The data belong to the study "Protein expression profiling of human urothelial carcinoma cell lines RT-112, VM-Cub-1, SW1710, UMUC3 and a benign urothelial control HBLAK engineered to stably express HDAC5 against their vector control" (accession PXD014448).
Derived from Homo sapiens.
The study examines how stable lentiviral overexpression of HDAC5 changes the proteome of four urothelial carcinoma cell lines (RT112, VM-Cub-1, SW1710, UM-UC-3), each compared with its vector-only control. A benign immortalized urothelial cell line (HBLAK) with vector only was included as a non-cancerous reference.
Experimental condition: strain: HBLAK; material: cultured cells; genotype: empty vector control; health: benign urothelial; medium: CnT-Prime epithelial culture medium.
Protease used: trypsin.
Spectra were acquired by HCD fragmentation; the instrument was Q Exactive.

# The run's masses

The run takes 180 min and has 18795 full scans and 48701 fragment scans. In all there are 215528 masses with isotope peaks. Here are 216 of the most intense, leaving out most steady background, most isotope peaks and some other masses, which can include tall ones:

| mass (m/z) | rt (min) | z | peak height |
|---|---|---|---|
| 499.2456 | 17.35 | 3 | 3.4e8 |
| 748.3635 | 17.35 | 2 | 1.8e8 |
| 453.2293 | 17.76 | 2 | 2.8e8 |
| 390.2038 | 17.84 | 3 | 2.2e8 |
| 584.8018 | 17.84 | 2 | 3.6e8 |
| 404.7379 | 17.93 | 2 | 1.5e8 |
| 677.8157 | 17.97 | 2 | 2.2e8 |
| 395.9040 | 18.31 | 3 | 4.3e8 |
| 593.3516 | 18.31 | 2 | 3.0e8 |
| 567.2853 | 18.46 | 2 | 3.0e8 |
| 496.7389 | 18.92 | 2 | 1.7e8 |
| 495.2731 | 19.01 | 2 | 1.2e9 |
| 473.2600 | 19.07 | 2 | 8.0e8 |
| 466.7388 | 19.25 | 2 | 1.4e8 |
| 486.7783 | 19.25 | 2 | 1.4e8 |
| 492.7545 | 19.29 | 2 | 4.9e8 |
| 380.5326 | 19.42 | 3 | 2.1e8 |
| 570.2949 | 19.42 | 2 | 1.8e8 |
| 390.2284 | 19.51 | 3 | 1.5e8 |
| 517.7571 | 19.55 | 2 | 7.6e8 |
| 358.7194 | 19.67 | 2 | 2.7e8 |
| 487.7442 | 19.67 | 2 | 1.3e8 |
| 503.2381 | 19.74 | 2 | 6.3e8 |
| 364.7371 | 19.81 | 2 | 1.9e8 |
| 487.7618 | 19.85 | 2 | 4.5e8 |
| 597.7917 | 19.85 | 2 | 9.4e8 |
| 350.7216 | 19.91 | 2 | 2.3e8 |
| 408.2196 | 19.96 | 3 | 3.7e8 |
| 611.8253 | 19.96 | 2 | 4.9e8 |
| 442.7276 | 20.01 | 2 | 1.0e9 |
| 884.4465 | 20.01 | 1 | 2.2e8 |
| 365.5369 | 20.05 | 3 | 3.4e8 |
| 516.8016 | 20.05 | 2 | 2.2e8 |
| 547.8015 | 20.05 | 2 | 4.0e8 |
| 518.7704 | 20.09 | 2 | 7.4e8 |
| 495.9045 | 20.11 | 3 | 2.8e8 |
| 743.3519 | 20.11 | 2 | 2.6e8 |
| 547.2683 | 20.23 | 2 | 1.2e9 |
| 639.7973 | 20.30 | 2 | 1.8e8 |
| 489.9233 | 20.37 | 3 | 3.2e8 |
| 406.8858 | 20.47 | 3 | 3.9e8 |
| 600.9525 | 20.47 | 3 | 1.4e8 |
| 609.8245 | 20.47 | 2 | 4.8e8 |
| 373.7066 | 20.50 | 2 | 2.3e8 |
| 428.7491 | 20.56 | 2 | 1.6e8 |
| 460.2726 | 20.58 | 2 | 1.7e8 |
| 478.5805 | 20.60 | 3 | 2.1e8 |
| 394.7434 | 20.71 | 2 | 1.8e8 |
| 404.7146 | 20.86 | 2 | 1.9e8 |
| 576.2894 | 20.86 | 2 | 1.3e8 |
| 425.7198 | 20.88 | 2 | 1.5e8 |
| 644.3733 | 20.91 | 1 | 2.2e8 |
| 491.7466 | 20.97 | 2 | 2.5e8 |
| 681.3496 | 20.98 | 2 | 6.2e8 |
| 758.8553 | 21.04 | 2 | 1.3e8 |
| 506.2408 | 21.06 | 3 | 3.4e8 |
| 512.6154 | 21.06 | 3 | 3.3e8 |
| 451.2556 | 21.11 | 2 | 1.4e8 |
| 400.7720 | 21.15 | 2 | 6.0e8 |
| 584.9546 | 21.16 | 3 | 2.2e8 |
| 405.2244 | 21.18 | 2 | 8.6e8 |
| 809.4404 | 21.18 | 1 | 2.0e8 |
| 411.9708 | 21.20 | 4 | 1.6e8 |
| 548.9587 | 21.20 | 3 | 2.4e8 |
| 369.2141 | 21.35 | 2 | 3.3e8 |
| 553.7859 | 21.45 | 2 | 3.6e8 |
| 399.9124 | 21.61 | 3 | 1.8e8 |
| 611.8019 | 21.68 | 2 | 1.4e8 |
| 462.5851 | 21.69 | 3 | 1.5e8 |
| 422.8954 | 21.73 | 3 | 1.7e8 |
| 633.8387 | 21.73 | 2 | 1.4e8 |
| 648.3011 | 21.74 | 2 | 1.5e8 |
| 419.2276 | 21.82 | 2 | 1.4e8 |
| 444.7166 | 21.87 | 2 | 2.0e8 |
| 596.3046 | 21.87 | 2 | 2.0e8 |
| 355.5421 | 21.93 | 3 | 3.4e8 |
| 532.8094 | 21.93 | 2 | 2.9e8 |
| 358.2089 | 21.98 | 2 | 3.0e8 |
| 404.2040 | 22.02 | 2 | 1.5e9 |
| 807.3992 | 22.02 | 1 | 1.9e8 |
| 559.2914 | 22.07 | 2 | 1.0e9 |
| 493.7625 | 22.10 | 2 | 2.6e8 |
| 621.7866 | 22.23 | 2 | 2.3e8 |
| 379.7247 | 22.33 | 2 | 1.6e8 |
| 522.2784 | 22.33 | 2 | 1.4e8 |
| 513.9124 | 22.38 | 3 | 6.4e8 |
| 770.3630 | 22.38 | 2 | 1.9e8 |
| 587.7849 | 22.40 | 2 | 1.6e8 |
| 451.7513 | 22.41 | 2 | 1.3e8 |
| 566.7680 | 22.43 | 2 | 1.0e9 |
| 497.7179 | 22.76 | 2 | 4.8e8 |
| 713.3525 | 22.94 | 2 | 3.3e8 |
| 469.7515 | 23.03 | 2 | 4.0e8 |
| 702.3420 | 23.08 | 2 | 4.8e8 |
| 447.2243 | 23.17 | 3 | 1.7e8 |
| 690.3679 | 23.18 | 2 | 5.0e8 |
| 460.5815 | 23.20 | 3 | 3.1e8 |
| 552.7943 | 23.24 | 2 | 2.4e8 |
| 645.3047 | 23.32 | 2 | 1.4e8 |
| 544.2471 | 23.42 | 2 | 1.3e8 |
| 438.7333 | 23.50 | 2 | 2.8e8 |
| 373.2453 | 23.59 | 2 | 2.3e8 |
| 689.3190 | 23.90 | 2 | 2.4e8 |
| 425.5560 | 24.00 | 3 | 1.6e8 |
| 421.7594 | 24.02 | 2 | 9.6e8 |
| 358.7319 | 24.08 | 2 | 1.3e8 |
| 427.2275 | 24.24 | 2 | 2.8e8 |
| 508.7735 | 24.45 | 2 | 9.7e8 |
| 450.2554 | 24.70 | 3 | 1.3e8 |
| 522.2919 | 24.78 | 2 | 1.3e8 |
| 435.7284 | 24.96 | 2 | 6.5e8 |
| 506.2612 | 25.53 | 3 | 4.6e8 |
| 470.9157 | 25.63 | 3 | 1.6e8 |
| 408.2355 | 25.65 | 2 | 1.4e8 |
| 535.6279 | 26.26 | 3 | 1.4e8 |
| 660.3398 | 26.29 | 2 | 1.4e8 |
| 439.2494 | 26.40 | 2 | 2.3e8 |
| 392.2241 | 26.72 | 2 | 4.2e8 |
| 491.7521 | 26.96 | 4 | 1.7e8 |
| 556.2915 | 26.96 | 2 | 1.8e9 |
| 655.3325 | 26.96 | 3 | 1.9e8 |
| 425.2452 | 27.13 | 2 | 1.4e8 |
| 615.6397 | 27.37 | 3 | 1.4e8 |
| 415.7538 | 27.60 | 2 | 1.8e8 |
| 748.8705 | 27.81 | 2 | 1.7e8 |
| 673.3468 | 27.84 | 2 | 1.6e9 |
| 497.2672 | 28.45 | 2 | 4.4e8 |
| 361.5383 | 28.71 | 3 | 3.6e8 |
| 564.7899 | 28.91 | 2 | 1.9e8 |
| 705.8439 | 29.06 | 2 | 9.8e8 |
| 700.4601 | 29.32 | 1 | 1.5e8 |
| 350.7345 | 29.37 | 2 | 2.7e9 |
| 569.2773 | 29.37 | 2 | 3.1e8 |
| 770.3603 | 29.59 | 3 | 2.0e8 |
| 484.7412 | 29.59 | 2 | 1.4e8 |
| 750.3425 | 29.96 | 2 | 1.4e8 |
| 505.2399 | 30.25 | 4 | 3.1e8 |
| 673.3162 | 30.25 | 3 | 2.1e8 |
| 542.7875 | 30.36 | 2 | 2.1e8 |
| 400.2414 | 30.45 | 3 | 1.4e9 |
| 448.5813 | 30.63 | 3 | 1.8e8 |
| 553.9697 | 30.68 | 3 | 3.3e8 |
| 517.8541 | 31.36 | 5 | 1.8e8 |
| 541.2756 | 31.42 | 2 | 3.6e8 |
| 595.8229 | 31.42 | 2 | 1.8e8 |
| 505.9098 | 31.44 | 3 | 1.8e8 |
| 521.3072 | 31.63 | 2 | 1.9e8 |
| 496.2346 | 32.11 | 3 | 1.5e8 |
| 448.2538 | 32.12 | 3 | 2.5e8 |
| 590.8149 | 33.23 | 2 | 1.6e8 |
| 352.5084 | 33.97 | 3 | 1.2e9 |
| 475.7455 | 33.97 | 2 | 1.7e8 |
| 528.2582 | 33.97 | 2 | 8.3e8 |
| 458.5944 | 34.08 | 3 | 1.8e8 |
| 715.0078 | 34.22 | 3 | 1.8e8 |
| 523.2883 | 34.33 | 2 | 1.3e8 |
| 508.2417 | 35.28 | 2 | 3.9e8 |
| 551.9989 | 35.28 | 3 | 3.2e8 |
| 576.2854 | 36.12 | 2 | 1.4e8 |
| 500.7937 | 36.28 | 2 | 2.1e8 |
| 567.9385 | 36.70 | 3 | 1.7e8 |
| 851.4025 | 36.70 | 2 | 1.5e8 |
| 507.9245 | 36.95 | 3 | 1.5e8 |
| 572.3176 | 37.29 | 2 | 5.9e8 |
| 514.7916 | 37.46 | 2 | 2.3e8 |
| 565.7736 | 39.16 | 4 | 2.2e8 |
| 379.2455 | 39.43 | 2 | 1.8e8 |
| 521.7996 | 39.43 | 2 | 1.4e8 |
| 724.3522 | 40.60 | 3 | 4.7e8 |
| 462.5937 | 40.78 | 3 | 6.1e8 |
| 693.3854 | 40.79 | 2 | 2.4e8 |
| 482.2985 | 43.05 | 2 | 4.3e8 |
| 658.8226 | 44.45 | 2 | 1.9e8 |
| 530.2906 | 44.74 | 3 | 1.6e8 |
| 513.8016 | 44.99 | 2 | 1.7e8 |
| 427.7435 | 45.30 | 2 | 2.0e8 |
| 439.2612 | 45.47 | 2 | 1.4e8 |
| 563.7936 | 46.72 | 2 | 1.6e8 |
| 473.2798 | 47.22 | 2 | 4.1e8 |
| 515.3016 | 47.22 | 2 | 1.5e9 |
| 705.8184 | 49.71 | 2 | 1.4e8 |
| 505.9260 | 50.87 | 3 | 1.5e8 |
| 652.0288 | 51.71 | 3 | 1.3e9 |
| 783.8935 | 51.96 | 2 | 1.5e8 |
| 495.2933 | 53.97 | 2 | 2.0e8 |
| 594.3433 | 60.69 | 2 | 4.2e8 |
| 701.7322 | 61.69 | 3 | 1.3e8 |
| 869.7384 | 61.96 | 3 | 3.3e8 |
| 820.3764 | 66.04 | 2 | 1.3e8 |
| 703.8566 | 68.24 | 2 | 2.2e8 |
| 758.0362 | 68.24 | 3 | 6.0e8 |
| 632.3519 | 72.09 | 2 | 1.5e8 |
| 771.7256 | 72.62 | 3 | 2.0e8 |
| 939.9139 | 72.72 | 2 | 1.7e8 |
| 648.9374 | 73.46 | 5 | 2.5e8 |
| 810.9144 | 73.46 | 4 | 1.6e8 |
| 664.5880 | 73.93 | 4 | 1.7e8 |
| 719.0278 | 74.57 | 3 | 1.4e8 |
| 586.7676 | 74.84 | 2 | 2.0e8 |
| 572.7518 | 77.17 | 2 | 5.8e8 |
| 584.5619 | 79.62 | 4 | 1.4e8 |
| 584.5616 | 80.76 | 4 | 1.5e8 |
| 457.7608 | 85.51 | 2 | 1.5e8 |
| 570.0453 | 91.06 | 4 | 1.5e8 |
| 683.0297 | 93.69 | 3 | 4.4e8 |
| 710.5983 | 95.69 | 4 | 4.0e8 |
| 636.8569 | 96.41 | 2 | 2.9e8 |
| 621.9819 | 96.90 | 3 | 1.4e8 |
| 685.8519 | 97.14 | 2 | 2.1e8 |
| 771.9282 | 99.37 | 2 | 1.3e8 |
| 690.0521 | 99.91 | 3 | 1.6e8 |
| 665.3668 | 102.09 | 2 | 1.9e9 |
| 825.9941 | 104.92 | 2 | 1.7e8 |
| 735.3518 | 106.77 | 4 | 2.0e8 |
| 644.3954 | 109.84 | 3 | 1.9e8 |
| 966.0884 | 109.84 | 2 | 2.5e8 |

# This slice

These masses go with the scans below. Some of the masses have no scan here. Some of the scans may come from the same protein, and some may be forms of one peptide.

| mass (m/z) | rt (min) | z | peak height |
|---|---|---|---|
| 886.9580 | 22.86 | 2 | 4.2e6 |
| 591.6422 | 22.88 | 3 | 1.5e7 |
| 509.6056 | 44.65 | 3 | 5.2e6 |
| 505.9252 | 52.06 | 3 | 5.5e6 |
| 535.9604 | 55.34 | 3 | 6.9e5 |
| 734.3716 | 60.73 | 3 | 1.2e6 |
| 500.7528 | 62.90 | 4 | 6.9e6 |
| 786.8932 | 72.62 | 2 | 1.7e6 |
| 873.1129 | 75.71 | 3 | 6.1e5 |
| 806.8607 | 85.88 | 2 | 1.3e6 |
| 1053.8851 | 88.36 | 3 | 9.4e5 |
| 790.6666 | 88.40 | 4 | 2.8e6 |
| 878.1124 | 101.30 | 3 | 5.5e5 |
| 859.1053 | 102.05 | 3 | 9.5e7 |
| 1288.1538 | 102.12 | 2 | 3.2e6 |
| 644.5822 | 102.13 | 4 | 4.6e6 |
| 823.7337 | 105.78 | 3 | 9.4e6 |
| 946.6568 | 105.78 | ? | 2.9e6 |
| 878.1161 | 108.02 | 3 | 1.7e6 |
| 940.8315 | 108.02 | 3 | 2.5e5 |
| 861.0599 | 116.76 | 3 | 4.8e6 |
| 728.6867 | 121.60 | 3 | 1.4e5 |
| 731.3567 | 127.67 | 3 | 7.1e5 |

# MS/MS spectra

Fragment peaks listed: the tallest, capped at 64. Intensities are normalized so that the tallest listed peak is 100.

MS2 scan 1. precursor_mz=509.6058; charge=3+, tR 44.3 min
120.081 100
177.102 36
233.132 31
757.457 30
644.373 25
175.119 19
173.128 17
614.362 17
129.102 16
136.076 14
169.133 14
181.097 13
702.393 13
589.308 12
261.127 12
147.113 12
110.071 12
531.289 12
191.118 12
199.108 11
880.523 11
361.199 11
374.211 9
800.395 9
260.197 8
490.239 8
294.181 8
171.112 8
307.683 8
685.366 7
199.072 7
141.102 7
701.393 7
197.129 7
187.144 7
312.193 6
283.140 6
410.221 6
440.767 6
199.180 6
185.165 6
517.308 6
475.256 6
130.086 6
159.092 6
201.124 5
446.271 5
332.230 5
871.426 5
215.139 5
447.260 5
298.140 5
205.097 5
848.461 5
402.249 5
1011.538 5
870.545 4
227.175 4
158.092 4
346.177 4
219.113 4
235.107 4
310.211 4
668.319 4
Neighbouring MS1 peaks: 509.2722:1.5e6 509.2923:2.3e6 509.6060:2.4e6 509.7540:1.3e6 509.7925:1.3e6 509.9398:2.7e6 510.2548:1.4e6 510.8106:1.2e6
Top candidate: GFPTIYFSPANK[Carbamidomethyl]K (0.75); alternatively other (0.25)
Annotation: imm F 120.081 | y1-H2O 129.102 | y1-NH3 130.086 | imm Y 136.076 | y1 147.113 | a2 177.102 | b2 205.097 | PAN internal 283.140 | PTI-H2O internal 294.181 | y5++ 307.683 | PTI internal 312.193 | y2 332.230 | FPT internal 346.177 | y3 446.271 | PTIY internal 475.256 | y4 517.308 | y5 614.362 | y6 701.393 | y7 848.461

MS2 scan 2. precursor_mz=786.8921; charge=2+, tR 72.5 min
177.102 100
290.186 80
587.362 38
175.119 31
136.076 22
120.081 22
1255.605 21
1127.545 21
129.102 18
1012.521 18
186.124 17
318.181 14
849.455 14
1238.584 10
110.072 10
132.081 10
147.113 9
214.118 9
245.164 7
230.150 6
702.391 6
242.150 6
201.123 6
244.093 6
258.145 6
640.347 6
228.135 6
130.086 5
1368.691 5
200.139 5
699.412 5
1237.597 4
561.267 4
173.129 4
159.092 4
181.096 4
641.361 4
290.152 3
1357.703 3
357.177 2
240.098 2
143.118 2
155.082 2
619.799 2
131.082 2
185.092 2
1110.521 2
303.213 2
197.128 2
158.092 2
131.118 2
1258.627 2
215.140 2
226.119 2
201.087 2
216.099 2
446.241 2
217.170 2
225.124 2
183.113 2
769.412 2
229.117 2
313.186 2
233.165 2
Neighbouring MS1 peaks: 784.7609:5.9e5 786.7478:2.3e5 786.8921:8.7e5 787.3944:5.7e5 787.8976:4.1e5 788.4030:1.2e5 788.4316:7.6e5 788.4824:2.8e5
Top candidate: [Carbamidomethyl]-FLQDYFDGNLKR (0.80); alternatively other (0.20)
Annotation: imm F 120.081 | imm Y 136.076 | y1-NH3 158.092 | y1 175.119 | a1 177.102 | NL-CO internal 200.139 | QD-CO internal 216.099 | NL internal 228.135 | LQ internal 242.150 | QD internal 244.093 | a2 290.186 | y2 303.213 | b2 318.181 | LQD internal 357.177 | b3 446.241 | b4 561.267 | y5 587.362 | y10-NH3++ 619.799 | y6 702.391 | y7 849.455 | y8 1012.521 | y9-NH3 1110.521 | y9 1127.545 | y10-H2O 1237.597 | y10-NH3 1238.584 | y10 1255.605 | y11 1368.691

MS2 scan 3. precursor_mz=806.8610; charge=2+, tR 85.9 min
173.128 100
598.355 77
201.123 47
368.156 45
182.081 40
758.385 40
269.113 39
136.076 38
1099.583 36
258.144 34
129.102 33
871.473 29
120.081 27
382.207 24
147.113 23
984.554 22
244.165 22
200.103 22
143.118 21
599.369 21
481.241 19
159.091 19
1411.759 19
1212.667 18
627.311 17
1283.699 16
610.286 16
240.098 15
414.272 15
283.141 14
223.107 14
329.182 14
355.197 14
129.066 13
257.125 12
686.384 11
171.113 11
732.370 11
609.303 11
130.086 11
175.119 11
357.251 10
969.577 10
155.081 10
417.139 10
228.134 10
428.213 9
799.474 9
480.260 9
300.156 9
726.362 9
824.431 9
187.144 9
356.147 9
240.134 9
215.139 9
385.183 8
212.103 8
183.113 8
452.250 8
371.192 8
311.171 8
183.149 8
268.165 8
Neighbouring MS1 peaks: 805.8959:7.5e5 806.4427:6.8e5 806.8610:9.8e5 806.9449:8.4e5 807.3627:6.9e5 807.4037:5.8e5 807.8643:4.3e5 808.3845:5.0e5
Top candidate: QQQLEWDDSTLSY (0.90)
Annotation: imm Y 136.076 | imm W 159.091 | y1 182.081 | b2-NH3 240.098 | b2 257.125 | y2 269.113 | b3-NH3 368.156 | QLE internal 371.192 | b3 385.183 | WDD internal 417.139 | b4-H2O 480.260 | b4-NH3 481.241 | b5-H2O 609.303 | b5-NH3 610.286 | b5 627.311
Likely co-fragmented peptide: TVGAALDILC[Carbamidomethyl]PSGPIK, 2+, precursor 806.44. Ions: y1 147.113 | b2 201.123 | b3 258.144 | b4 329.182 | y3 357.251 | y4 414.272 | y6 598.355 | y7 758.385 | y8 871.473 | y9 984.554 | y10 1099.583 | y11 1212.667 | y12 1283.699 | y14 1411.759

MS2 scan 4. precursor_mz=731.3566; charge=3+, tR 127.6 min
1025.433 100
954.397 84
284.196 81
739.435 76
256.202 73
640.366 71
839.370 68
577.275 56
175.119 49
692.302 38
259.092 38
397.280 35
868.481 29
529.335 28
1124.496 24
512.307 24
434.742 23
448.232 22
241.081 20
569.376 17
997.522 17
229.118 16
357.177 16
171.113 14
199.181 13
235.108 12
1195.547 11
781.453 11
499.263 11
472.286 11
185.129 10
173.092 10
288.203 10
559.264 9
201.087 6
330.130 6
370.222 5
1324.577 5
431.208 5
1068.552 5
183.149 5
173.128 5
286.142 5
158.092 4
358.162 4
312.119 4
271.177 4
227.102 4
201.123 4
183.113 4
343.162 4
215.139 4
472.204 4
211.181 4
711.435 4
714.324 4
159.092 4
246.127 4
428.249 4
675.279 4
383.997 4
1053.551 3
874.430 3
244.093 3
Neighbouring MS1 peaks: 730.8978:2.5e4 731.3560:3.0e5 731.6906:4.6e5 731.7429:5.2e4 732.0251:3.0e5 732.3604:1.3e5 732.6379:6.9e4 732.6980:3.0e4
Top candidate: [Carbamidomethyl]-ILLDQVEEAVADFDEC[Carbamidomethyl]IR (0.90)
Annotation: y1-NH3 158.092 | b1 171.113 | EA-CO internal 173.092 | y1 175.119 | EA internal 201.087 | LD-CO internal 201.123 | LD internal 229.118 | EE-H2O internal 241.081 | DQ internal 244.093 | a2 256.202 | EE internal 259.092 | y2-NH3 271.177 | b2 284.196 | VAD internal 286.142 | y2 288.203 | EEA-H2O internal 312.119 | EEA internal 330.130 | DQV internal 343.162 | LDQ internal 357.177 | VEE internal 358.162 | b3 397.280 | y3-NH3 431.208 | y3 448.232 | DQVE internal 472.204 | b4 512.307 | y4-H2O 559.264 | y4 577.275 | b5 640.366 | y5-NH3 675.279 | y5 692.302 | a6 711.435 | b6 739.435 | y6 839.370 | b7 868.481 | y7 954.397 | b8 997.522 | y8 1025.433 | b9 1068.552 | y9 1124.496 | y10 1195.547 | y11 1324.577

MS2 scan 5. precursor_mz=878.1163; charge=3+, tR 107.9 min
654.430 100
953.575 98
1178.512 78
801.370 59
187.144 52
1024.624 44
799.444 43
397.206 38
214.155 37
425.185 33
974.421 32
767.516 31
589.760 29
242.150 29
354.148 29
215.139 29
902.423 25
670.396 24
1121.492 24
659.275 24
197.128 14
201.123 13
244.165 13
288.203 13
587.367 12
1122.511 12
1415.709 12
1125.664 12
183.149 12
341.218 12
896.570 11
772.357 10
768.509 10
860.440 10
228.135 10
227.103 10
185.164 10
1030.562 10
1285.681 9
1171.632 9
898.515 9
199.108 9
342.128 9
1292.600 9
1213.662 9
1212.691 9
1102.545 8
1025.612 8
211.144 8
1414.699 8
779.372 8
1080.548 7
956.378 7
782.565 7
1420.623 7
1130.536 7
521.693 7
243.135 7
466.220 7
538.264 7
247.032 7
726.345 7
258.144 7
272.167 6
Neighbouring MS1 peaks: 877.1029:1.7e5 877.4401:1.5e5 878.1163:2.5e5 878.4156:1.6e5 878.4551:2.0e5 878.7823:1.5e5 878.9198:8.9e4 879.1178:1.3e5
Top candidate: TFSH[Carbamidomethyl]ELSDFGLESTAGEIPVVAIR (0.55); alternatively [Carbamidomethyl]-TFSHELSDFGLESTAGEIPVVAIR (0.15); alternatively other (0.30)
Annotation under the best match: IP-CO internal 183.149 | PV internal 197.128 | LS internal 201.123 | IP internal 211.144 | EL-CO internal 215.139 | EL internal 243.135 | y2 288.203 | GEIP internal 397.206 | b10++ 589.760 | y6 654.430 | b5 659.275 | y7 767.516 | b6 772.357 | y8 896.570 | y9 953.575 | b8 974.421 | y10 1024.624 | b9 1121.492 | y11 1125.664 | b10 1178.512 | y12 1212.691 | b12 1420.623

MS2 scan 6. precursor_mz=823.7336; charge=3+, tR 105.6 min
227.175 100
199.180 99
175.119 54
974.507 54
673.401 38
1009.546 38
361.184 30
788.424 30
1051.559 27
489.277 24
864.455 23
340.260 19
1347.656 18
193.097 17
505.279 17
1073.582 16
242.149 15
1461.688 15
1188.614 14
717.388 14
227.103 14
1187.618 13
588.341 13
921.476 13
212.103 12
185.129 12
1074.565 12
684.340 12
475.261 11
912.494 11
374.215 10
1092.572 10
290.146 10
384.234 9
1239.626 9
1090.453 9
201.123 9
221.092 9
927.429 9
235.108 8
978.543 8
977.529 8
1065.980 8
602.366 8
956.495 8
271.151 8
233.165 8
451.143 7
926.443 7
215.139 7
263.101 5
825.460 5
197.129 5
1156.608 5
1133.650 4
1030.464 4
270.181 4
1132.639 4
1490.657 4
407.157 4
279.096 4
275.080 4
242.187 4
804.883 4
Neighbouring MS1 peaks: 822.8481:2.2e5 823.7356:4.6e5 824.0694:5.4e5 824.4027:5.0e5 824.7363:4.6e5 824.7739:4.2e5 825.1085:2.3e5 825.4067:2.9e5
Top candidate: LLLAGYDDFNC[Carbamidomethyl]NVWDALKADR (0.99)
Annotation: y1 175.119 | LA internal 185.129 | GY-CO internal 193.097 | a2 199.180 | GY internal 221.092 | b2 227.175 | DF-CO internal 235.108 | LAG internal 242.149 | LK internal 242.187 | DF internal 263.101 | NC[Carbamidomethyl] internal 275.080 | YD internal 279.096 | y2 290.146 | b3 340.260 | y3 361.184 | AGYD internal 407.157 | GYDD internal 451.143 | y4 489.277 | y5 602.366 | y6 673.401 | y7 788.424 | y13++ 804.883 | y8-H2O 956.495 | y8 974.507 | y9 1073.582 | y10 1187.618 | y10 isotope 1188.614 | y11 1347.656 | y12 1461.688

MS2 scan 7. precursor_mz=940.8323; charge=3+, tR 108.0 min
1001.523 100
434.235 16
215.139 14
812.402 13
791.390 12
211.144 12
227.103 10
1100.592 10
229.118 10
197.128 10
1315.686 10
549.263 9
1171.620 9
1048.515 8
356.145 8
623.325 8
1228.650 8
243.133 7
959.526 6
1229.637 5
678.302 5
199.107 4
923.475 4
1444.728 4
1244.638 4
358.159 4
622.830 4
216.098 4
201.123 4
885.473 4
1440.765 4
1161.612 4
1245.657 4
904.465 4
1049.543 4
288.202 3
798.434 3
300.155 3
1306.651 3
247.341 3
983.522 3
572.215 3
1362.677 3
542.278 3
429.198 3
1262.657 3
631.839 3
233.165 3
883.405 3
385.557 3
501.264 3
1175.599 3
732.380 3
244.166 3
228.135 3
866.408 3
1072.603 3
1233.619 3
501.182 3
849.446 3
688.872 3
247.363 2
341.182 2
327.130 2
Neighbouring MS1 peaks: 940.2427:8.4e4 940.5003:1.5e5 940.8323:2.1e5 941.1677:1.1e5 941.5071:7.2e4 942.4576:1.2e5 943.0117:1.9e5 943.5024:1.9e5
Top candidate: ALDELKQSYLTLESGAVPLLEDTASR with an M+1 precursor (0.99)
Annotation: VP internal 197.128 | LD-CO internal 201.123 | PL internal 211.144 | LT internal 215.139 | QS internal 216.098 | GAV internal 228.135 | LD internal 229.118 | EL internal 243.133 | b3 300.155 | LDE internal 358.159 | b4 429.198 | y4 434.235 | y9++ 501.264 | b5 542.278 | y5 549.263 | b11-H2O++ 622.830 | b11-NH3++ 623.325 | b11++ 631.839 | y6 678.302 | y7 791.390 | b7 798.434 | b8 885.473 | y8 904.465 | y9-H2O 983.522 | y9 1001.523 | b9 1048.515 | y10 1100.592 | b10 1161.612 | y11 1171.620 | y12 1228.650 | b11-H2O 1244.638 | b11 1262.657 | y13 1315.686 | y14 1444.728

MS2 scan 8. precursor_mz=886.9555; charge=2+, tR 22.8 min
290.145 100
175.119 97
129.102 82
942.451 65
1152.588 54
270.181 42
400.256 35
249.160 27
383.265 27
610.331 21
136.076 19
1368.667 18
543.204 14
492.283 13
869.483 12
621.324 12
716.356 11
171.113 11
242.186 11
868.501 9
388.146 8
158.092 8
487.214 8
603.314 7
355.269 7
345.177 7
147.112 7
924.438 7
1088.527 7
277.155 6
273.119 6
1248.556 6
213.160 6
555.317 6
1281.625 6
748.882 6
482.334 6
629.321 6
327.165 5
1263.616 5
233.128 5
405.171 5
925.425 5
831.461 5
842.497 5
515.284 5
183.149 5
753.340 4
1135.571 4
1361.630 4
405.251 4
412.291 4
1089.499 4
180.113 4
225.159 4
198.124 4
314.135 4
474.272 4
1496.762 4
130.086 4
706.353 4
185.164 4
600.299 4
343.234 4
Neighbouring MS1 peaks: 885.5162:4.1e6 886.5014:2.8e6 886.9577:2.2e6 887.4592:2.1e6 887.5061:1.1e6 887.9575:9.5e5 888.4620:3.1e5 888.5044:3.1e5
Top candidate: YLKSEPIPESNDGPVK (0.99)
Annotation: y1-H2O 129.102 | y1-NH3 130.086 | imm Y 136.076 | y1 147.112 | a2 249.160 | b2 277.155 | SEP internal 314.135 | KSE-H2O internal 327.165 | y3 343.234 | KSE internal 345.177 | y4 400.256 | b3 405.251 | b4-H2O 474.272 | b4 492.283 | y5 515.284 | PESND internal 543.204 | b5-H2O 603.314 | b5 621.324 | y6 629.321 | y7 716.356 | y14++ 748.882 | b7 831.461 | y9-H2O 924.438 | y9-NH3 925.425 | y9 942.451 | y11-NH3 1135.571 | y11 1152.588 | y12-H2O 1263.616 | y12 1281.625 | y13 1368.667 | y14 1496.762

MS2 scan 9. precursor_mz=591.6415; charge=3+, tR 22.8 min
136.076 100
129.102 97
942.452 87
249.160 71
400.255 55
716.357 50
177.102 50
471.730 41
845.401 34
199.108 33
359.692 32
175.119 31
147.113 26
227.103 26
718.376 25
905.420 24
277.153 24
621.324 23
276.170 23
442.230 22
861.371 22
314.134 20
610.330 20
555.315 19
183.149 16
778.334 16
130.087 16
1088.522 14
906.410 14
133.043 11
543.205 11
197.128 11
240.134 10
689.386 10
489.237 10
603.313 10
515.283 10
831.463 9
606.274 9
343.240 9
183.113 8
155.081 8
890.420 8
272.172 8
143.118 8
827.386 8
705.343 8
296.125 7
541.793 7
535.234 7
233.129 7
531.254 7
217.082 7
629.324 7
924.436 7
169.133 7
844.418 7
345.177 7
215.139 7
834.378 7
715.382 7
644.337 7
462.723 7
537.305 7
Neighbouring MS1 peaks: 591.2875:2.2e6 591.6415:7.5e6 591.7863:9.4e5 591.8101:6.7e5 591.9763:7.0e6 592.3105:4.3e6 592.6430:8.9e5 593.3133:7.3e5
The same neutral mass as scan 8, at another charge and at about the same time. Recurring here: that scan's b5, b7, y1, y4, y5, y6, y7 and y9.
Top candidate: YLKSEPIPESNDGPVK (0.99)
Annotation: y1-H2O 129.102 | y1-NH3 130.087 | imm Y 136.076 | y1 147.113 | GP internal 155.081 | PV-CO internal 169.133 | PV internal 197.128 | EP-CO internal 199.108 | SE internal 217.082 | EP internal 227.103 | a2 249.160 | b2 277.153 | SEP-H2O internal 296.125 | SEP internal 314.134 | KSE internal 345.177 | b6++ 359.692 | y4 400.255 | KSEP internal 442.230 | y9-H2O++ 462.723 | y9++ 471.730 | y5 515.283 | PESND internal 543.205 | b5-H2O 603.313 | b5 621.324 | y6 629.324 | y7 716.357 | b6 718.376 | y8-H2O 827.386 | b7 831.463 | y8 845.401 | y9-H2O 924.436 | y9 942.452

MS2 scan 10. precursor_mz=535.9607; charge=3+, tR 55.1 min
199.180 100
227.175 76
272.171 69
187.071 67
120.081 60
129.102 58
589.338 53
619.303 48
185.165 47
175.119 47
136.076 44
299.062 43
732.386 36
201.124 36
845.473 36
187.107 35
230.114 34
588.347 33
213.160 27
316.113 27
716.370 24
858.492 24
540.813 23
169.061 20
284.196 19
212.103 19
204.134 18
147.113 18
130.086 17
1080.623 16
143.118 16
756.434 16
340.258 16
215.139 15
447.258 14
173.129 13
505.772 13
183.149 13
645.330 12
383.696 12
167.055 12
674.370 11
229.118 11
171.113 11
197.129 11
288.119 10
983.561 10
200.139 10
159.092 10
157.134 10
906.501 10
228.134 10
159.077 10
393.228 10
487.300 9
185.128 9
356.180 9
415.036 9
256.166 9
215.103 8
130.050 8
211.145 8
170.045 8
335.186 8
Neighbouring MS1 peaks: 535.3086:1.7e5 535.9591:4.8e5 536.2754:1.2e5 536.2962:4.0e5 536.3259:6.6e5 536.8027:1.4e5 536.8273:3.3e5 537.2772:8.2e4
Top candidate: [Acetyl]-SGELPPNINIKEPR (0.99)
Annotation: b1 130.050 | a2 159.077 | b2-H2O 169.061 | y1 175.119 | b2 187.071 | y2 272.171 | a3 288.119 | b3 316.113 | y9++ 540.813 | y10++ 589.338 | b13++ 716.370 | y6 756.434 | y8 983.561 | y9 1080.623

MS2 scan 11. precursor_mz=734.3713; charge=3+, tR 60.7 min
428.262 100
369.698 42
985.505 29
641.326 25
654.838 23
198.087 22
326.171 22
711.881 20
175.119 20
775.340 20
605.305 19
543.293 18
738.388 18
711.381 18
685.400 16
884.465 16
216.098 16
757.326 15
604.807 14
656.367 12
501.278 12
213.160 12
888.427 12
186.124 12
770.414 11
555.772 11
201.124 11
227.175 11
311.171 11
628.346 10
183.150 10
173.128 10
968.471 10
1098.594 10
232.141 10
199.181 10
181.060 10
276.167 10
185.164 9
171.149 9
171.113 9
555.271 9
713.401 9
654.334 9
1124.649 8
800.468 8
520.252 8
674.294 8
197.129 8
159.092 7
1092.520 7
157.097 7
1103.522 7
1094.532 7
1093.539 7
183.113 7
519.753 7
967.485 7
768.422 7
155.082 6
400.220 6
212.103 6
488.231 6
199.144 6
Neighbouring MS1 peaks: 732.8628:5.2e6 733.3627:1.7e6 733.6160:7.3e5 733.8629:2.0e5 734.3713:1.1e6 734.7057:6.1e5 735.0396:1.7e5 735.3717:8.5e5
Top candidate: [Carbamidomethyl]-KAC[Carbamidomethyl]ADATLSQITNNIDPVGR (0.65); alternatively K[Carbamidomethyl]AC[Carbamidomethyl]ADATLSQITNNIDPVGR (0.25); alternatively other (0.10)
Annotation under the best match: y1 175.119 | b1 186.124 | y2 232.141 | IDP internal 326.171 | y4 428.262 | b4 488.231 | y5 543.293 | y11-NH3++ 605.305 | y6 656.367 | b6 674.294 | b7-H2O 757.326 | y7 770.414 | b7 775.340 | y8 884.465 | b8 888.427 | y9-H2O 967.485 | y9-NH3 968.471 | y9 985.505 | y10 1098.594 | b10 1103.522

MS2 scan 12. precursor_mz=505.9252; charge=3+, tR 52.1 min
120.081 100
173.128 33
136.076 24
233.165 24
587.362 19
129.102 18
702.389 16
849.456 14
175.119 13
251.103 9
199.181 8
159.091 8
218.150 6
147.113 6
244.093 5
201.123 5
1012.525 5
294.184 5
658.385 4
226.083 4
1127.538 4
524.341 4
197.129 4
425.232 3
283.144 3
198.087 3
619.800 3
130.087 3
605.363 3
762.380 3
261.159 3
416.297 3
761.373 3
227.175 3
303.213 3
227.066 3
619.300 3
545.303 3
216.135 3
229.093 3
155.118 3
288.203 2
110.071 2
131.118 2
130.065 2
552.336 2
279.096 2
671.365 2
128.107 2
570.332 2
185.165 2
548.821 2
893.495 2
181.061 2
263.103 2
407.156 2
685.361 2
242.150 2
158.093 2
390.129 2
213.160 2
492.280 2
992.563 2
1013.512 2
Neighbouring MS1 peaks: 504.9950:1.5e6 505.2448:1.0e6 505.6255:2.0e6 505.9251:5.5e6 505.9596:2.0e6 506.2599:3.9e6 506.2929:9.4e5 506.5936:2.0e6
Top candidate: FLQDYFDGNLKR (0.99)
Annotation: imm F 120.081 | imm Y 136.076 | y1-NH3 158.093 | y1 175.119 | a2 233.165 | LQ internal 242.150 | QD internal 244.093 | DY-CO internal 251.103 | b2 261.159 | FD internal 263.103 | DY internal 279.096 | y5++ 294.184 | y2 303.213 | QDY internal 407.156 | y3 416.297 | y7++ 425.232 | y5-NH3 570.332 | y5 587.362 | y10-H2O++ 619.300 | y10-H2O++ isotope 619.800 | y6-NH3 685.361 | y6 702.389 | y7 849.456 | y8 1012.525 | y9 1127.538

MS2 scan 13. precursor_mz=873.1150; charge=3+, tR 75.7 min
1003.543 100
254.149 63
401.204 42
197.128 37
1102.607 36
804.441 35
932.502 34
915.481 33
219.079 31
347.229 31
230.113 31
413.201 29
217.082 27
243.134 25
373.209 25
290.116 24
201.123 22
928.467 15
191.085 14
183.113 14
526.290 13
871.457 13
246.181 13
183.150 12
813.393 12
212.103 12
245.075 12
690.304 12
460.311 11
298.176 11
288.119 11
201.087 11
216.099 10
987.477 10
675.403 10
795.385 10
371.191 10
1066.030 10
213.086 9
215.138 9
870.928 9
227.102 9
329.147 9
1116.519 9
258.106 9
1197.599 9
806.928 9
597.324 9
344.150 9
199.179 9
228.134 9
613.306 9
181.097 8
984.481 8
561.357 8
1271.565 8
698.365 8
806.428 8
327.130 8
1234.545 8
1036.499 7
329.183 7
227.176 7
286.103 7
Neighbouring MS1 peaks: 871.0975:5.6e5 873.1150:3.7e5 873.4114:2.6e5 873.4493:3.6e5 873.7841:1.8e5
Top candidate: LSAEPVTDLSASDTQVAQENTLTVK (0.99)
Annotation: b2-H2O 183.113 | PV internal 197.128 | AE internal 201.087 | b2 201.123 | TQ-H2O internal 212.103 | TL internal 215.138 | NT internal 216.099 | TD internal 217.082 | EP internal 227.102 | QV internal 228.134 | TQ internal 230.113 | y2 246.181 | b3-H2O 254.149 | QE internal 258.106 | SAE internal 288.119 | PVT internal 298.176 | AQE internal 329.147 | TQV internal 329.183 | y3 347.229 | a4 373.209 | b4 401.204 | PVTD internal 413.201 | y4 460.311 | PVTDL internal 526.290 | y5 561.357 | b6 597.324 | y6 675.403 | b7 698.365 | b8-H2O 795.385 | y7 804.441 | b8 813.393 | y8-NH3 915.481 | y8 932.502 | y9 1003.543 | y10 1102.607

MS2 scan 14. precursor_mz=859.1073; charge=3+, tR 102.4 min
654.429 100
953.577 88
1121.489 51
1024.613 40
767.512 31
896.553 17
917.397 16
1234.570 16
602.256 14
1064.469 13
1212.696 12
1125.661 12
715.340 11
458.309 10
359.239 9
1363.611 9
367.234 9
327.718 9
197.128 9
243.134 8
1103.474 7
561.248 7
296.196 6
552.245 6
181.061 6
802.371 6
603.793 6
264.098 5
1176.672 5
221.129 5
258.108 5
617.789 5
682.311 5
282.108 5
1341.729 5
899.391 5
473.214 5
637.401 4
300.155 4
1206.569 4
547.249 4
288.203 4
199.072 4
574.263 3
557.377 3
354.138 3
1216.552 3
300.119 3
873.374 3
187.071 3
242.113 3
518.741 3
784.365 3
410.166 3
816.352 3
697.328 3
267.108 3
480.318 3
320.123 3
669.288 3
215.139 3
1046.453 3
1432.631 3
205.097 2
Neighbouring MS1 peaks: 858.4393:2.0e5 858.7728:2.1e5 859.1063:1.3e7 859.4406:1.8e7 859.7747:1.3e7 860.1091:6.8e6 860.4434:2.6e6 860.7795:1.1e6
Top candidate: TFSHELSDFGLESTAGEIPVVAIR (0.99)
Annotation: GE internal 187.071 | PV internal 197.128 | FG internal 205.097 | EL-CO internal 215.139 | a2 221.129 | EL internal 243.134 | AGE internal 258.108 | HE internal 267.108 | y2 288.203 | PVV internal 296.196 | GLE internal 300.155 | DFG internal 320.123 | y6++ 327.718 | SHE internal 354.138 | y3 359.239 | PVVA internal 367.234 | y4 458.309 | b4 473.214 | PVVAI internal 480.318 | b10-H2O++ 552.245 | y5 557.377 | b10++ 561.248 | a5 574.263 | b5 602.256 | b11++ 617.789 | y6-NH3 637.401 | y6 654.429 | b12++ 682.311 | b6-H2O 697.328 | b6 715.340 | y7 767.512 | b7-H2O 784.365 | b7 802.371 | y8 896.553 | b8-H2O 899.391 | b8 917.397 | y9 953.577 | y10 1024.613 | b9-H2O 1046.453 | b9 1064.469 | b10-H2O 1103.474 | b10 1121.489 | y11 1125.661 | a11 1206.569 | y12 1212.696 | b11-H2O 1216.552 | b11 1234.570 | y13 1341.729 | b12 1363.611 | b13-H2O 1432.631

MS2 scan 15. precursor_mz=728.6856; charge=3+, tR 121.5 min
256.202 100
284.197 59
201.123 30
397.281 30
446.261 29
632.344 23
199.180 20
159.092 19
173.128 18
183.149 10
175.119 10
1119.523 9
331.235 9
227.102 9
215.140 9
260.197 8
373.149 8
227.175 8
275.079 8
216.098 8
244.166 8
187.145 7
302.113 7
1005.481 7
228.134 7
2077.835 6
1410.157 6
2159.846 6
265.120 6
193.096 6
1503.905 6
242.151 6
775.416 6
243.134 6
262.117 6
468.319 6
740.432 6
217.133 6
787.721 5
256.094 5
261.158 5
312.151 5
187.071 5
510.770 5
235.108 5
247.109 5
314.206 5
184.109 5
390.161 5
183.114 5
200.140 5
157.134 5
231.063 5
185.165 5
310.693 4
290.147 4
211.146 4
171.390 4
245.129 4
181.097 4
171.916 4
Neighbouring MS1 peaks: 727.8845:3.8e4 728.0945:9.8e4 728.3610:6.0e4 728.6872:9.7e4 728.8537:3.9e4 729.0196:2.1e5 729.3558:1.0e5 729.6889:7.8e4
Top candidate: [Carbamidomethyl]-LLLAGYDDFNC[Carbamidomethyl]NVWDALK (0.70); alternatively other (0.30)
Annotation: imm W 159.092 | DA internal 187.071 | LL-CO internal 199.180 | LL internal 227.175 | DD internal 231.063 | LAG internal 242.151 | a2 256.202 | y2 260.197 | FN internal 262.117 | NC[Carbamidomethyl] internal 275.079 | b2 284.197 | WD internal 302.113 | y3-NH3 314.206 | y3 331.235 | WDA internal 373.149 | b3 397.281 | y4 446.261 | b4 468.319 | y5 632.344 | y8 1005.481 | y9 1119.523

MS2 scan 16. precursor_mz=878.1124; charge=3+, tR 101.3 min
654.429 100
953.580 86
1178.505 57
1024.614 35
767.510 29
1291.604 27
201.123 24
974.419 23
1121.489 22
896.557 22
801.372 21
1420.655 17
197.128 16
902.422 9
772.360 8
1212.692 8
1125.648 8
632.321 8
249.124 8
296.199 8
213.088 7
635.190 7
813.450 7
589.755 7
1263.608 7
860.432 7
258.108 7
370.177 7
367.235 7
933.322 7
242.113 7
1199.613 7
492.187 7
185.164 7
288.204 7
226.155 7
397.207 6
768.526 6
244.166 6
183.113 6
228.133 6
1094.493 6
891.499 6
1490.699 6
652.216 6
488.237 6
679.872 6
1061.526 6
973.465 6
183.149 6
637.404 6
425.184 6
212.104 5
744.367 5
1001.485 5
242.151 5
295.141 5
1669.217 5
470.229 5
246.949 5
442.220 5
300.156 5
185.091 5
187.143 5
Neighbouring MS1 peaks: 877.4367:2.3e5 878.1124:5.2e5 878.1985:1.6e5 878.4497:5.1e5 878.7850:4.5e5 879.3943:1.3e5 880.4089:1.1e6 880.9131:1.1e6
Relative to scan 14, this peptide measures about 57.02 Da heavier. Recurring here: that scan's y2, y6, y7, y8, y9, y10, y11 and y12. Moved by the same mass, divided by the ion's charge: scan 14's b6 to 772.360, b8 to 974.419, b9 to 1121.489, b10 to 1178.505, b10++ to 589.755.
Top candidate: TFSH[Carbamidomethyl]ELSDFGLESTAGEIPVVAIR (0.65); alternatively TFSHE[Carbamidomethyl]LSDFGLESTAGEIPVVAIR (0.05); alternatively other (0.30)
Annotation under the best match: LS-H2O internal 183.113 | PV internal 197.128 | LS internal 201.123 | b2 249.124 | AGE internal 258.108 | y2 288.204 | PVV internal 296.199 | GLE internal 300.156 | PVVA internal 367.235 | GEIP internal 397.207 | b10++ 589.755 | y6-NH3 637.404 | y6 654.429 | a6 744.367 | y7 767.510 | b6 772.360 | y8 896.557 | y9 953.580 | b8 974.419 | y10 1024.614 | b9 1121.489 | y11 1125.648 | b10 1178.505 | y12 1212.692 | b11 1291.604 | b12 1420.655

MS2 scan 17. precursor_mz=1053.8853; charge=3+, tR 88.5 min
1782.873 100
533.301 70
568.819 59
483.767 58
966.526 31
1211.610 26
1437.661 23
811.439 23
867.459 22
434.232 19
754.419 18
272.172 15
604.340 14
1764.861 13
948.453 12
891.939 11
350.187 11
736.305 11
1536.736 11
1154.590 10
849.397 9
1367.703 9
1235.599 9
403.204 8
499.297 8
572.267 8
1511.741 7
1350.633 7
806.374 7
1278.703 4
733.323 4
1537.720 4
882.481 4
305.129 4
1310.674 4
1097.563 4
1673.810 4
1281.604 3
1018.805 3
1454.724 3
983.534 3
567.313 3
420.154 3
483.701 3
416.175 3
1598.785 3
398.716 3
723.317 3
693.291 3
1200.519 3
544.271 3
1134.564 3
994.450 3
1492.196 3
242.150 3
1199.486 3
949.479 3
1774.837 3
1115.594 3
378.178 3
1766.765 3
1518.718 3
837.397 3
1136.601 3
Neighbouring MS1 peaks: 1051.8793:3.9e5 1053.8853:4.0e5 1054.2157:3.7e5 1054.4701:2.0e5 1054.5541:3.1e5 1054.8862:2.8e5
Top candidate: [Acetyl]-AASKPVEAAVVAAAVPSSGSGVGGGGTAGPGTGGLPR (0.99)
Annotation: AAV internal 242.150 | y2 272.172 | b8++ 398.716 | PSSGS internal 416.175 | b9++ 434.232 | b10++ 483.767 | y5 499.297 | b11++ 533.301 | PVEAAV internal 567.313 | b12++ 568.819 | b13++ 604.340 | y8 754.419 | y9 811.439 | b9 867.459 | y10 882.481 | y22++ 891.939 | b10 966.526 | y11 983.534 | y13 1097.563 | y14 1154.590 | y15 1211.610 | b14 1278.703 | y16 1310.674 | y17 1367.703 | y18 1454.724 | y19 1511.741 | y20 1598.785 | y22-H2O 1764.861 | y22 1782.873

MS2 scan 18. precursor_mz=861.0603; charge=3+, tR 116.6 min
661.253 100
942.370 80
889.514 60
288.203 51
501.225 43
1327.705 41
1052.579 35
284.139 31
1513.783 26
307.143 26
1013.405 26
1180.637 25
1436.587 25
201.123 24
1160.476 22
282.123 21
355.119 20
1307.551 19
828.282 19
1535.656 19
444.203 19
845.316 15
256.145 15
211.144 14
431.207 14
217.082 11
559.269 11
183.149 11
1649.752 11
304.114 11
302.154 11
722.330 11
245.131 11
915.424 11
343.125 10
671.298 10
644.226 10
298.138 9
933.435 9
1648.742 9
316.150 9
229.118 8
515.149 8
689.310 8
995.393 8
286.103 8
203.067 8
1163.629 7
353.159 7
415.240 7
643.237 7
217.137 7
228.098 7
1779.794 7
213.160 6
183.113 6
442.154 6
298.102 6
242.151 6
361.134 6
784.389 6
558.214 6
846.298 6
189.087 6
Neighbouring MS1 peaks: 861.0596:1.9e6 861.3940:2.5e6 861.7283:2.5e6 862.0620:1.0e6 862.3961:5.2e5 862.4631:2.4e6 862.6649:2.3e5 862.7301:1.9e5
Top candidate: ISDTGS[Dehydrated]AGLMLVEFFAP[Oxidation]WC[Carbamidomethyl]GHC[Carbamidomethyl]K (0.25); alternatively ISDTGS[Dehydrated]AGLMLVEFFAPW[Oxidation]C[Carbamidomethyl]GHC[Carbamidomethyl]K (0.05); alternatively other (0.70)
Annotation under the best match: b2-H2O 183.113 | b2 201.123 | TGS[Dehydrated] internal 228.098 | AGL internal 242.151 | SDT-H2O internal 286.103 | b3-H2O 298.138 | GLM internal 302.154 | SDT internal 304.114 | y2 307.143 | b3 316.150 | DTGS[Dehydrated] internal 343.125 | C[Carbamidomethyl]GH internal 355.119 | SDTG internal 361.134 | GLML internal 415.240 | y3 444.203 | y4 501.225 | C[Carbamidomethyl]GHC[Carbamidomethyl] internal 515.149 | y5-NH3 644.226 | y5 661.253 | b8 671.298 | b9 784.389 | b10 915.424 | y11-H2O 1436.587 | y12-H2O 1535.656 | y13-H2O 1648.742 | y13-H2O isotope 1649.752 | y14-H2O 1779.794

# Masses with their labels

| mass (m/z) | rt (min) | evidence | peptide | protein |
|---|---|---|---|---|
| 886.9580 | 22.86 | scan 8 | YLKSEPIPESNDGPVK | PDIA3 |
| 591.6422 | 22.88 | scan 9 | YLKSEPIPESNDGPVK | PDIA3 |
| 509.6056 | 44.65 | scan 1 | GFPTIYFSPANK[Carbamidomethyl]K (uncertain) | PDIA3, if the peptide is right |
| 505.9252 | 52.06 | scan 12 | FLQDYFDGNLKR | PDIA3 |
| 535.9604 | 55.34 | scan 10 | [Acetyl]-SGELPPNINIKEPR | SFXN1 |
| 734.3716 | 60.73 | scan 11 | [Carbamidomethyl]-KAC[Carbamidomethyl]ADATLSQITNNIDPVGR (site uncertain) | GNB1 |
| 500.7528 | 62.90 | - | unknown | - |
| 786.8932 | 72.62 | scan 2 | [Carbamidomethyl]-FLQDYFDGNLKR (uncertain) | PDIA3, if the peptide is right |
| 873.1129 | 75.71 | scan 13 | LSAEPVTDLSASDTQVAQENTLTVK | SYNE2 |
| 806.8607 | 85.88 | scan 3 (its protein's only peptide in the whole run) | QQQLEWDDSTLSY | CLSTN1 (rests on one peptide) |
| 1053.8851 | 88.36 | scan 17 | [Acetyl]-AASKPVEAAVVAAAVPSSGSGVGGGGTAGPGTGGLPR | TOMM70 |
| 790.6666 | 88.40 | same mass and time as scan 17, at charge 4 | [Acetyl]-AASKPVEAAVVAAAVPSSGSGVGGGGTAGPGTGGLPR | TOMM70 |
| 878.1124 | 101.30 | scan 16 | TFSH[Carbamidomethyl]ELSDFGLESTAGEIPVVAIR (uncertain) | PDIA3, if the peptide is right |
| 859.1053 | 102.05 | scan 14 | TFSHELSDFGLESTAGEIPVVAIR | PDIA3 |
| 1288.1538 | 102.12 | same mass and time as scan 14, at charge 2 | TFSHELSDFGLESTAGEIPVVAIR | PDIA3 |
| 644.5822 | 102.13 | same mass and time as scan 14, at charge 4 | TFSHELSDFGLESTAGEIPVVAIR | PDIA3 |
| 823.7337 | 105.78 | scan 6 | LLLAGYDDFNC[Carbamidomethyl]NVWDALKADR | GNB1 |
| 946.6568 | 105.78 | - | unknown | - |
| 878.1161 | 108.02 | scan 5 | TFSH[Carbamidomethyl]ELSDFGLESTAGEIPVVAIR (uncertain) | PDIA3, if the peptide is right |
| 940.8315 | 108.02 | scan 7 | ALDELKQSYLTLESGAVPLLEDTASR with an M+1 precursor | SYNE2 |
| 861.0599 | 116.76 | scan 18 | ISDTGS[Dehydrated]AGLMLVEFFAP[Oxidation]WC[Carbamidomethyl]GHC[Carbamidomethyl]K (only a guess) | PDIA3, if the peptide is right |
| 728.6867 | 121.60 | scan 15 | [Carbamidomethyl]-LLLAGYDDFNC[Carbamidomethyl]NVWDALK (uncertain) | GNB1, if the peptide is right |
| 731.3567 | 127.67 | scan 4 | [Carbamidomethyl]-ILLDQVEEAVADFDEC[Carbamidomethyl]IR | TOMM70 |

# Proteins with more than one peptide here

- Scans 4 and 17: 2 peptides of Mitochondrial import receptor subunit TOM70 (TOMM70, O94826). These scans cover residues 2-38 and 412-429 of its 608 residues.
- Scans 6 and 11: 2 peptides of Guanine nucleotide-binding protein G(I)/G(S)/G(T) subunit beta-1 (GNB1, P62873). These scans cover residues 23-42 and 284-304 of its 340 residues. Scan 15 may belong here too.
- Scans 7 and 13: 2 peptides of Nesprin-2 (SYNE2, Q8WXH0). These scans cover residues 1337-1361 and 5225-5250 of its 6885 residues.
- Scans 8, 9, 12 and 14: 3 peptides of Protein disulfide-isomerase A3 (PDIA3, P30101). These scans cover residues 306-329 and 352-379 of its 505 residues. Scans 1, 2, 5, 16 and 18 may belong here too.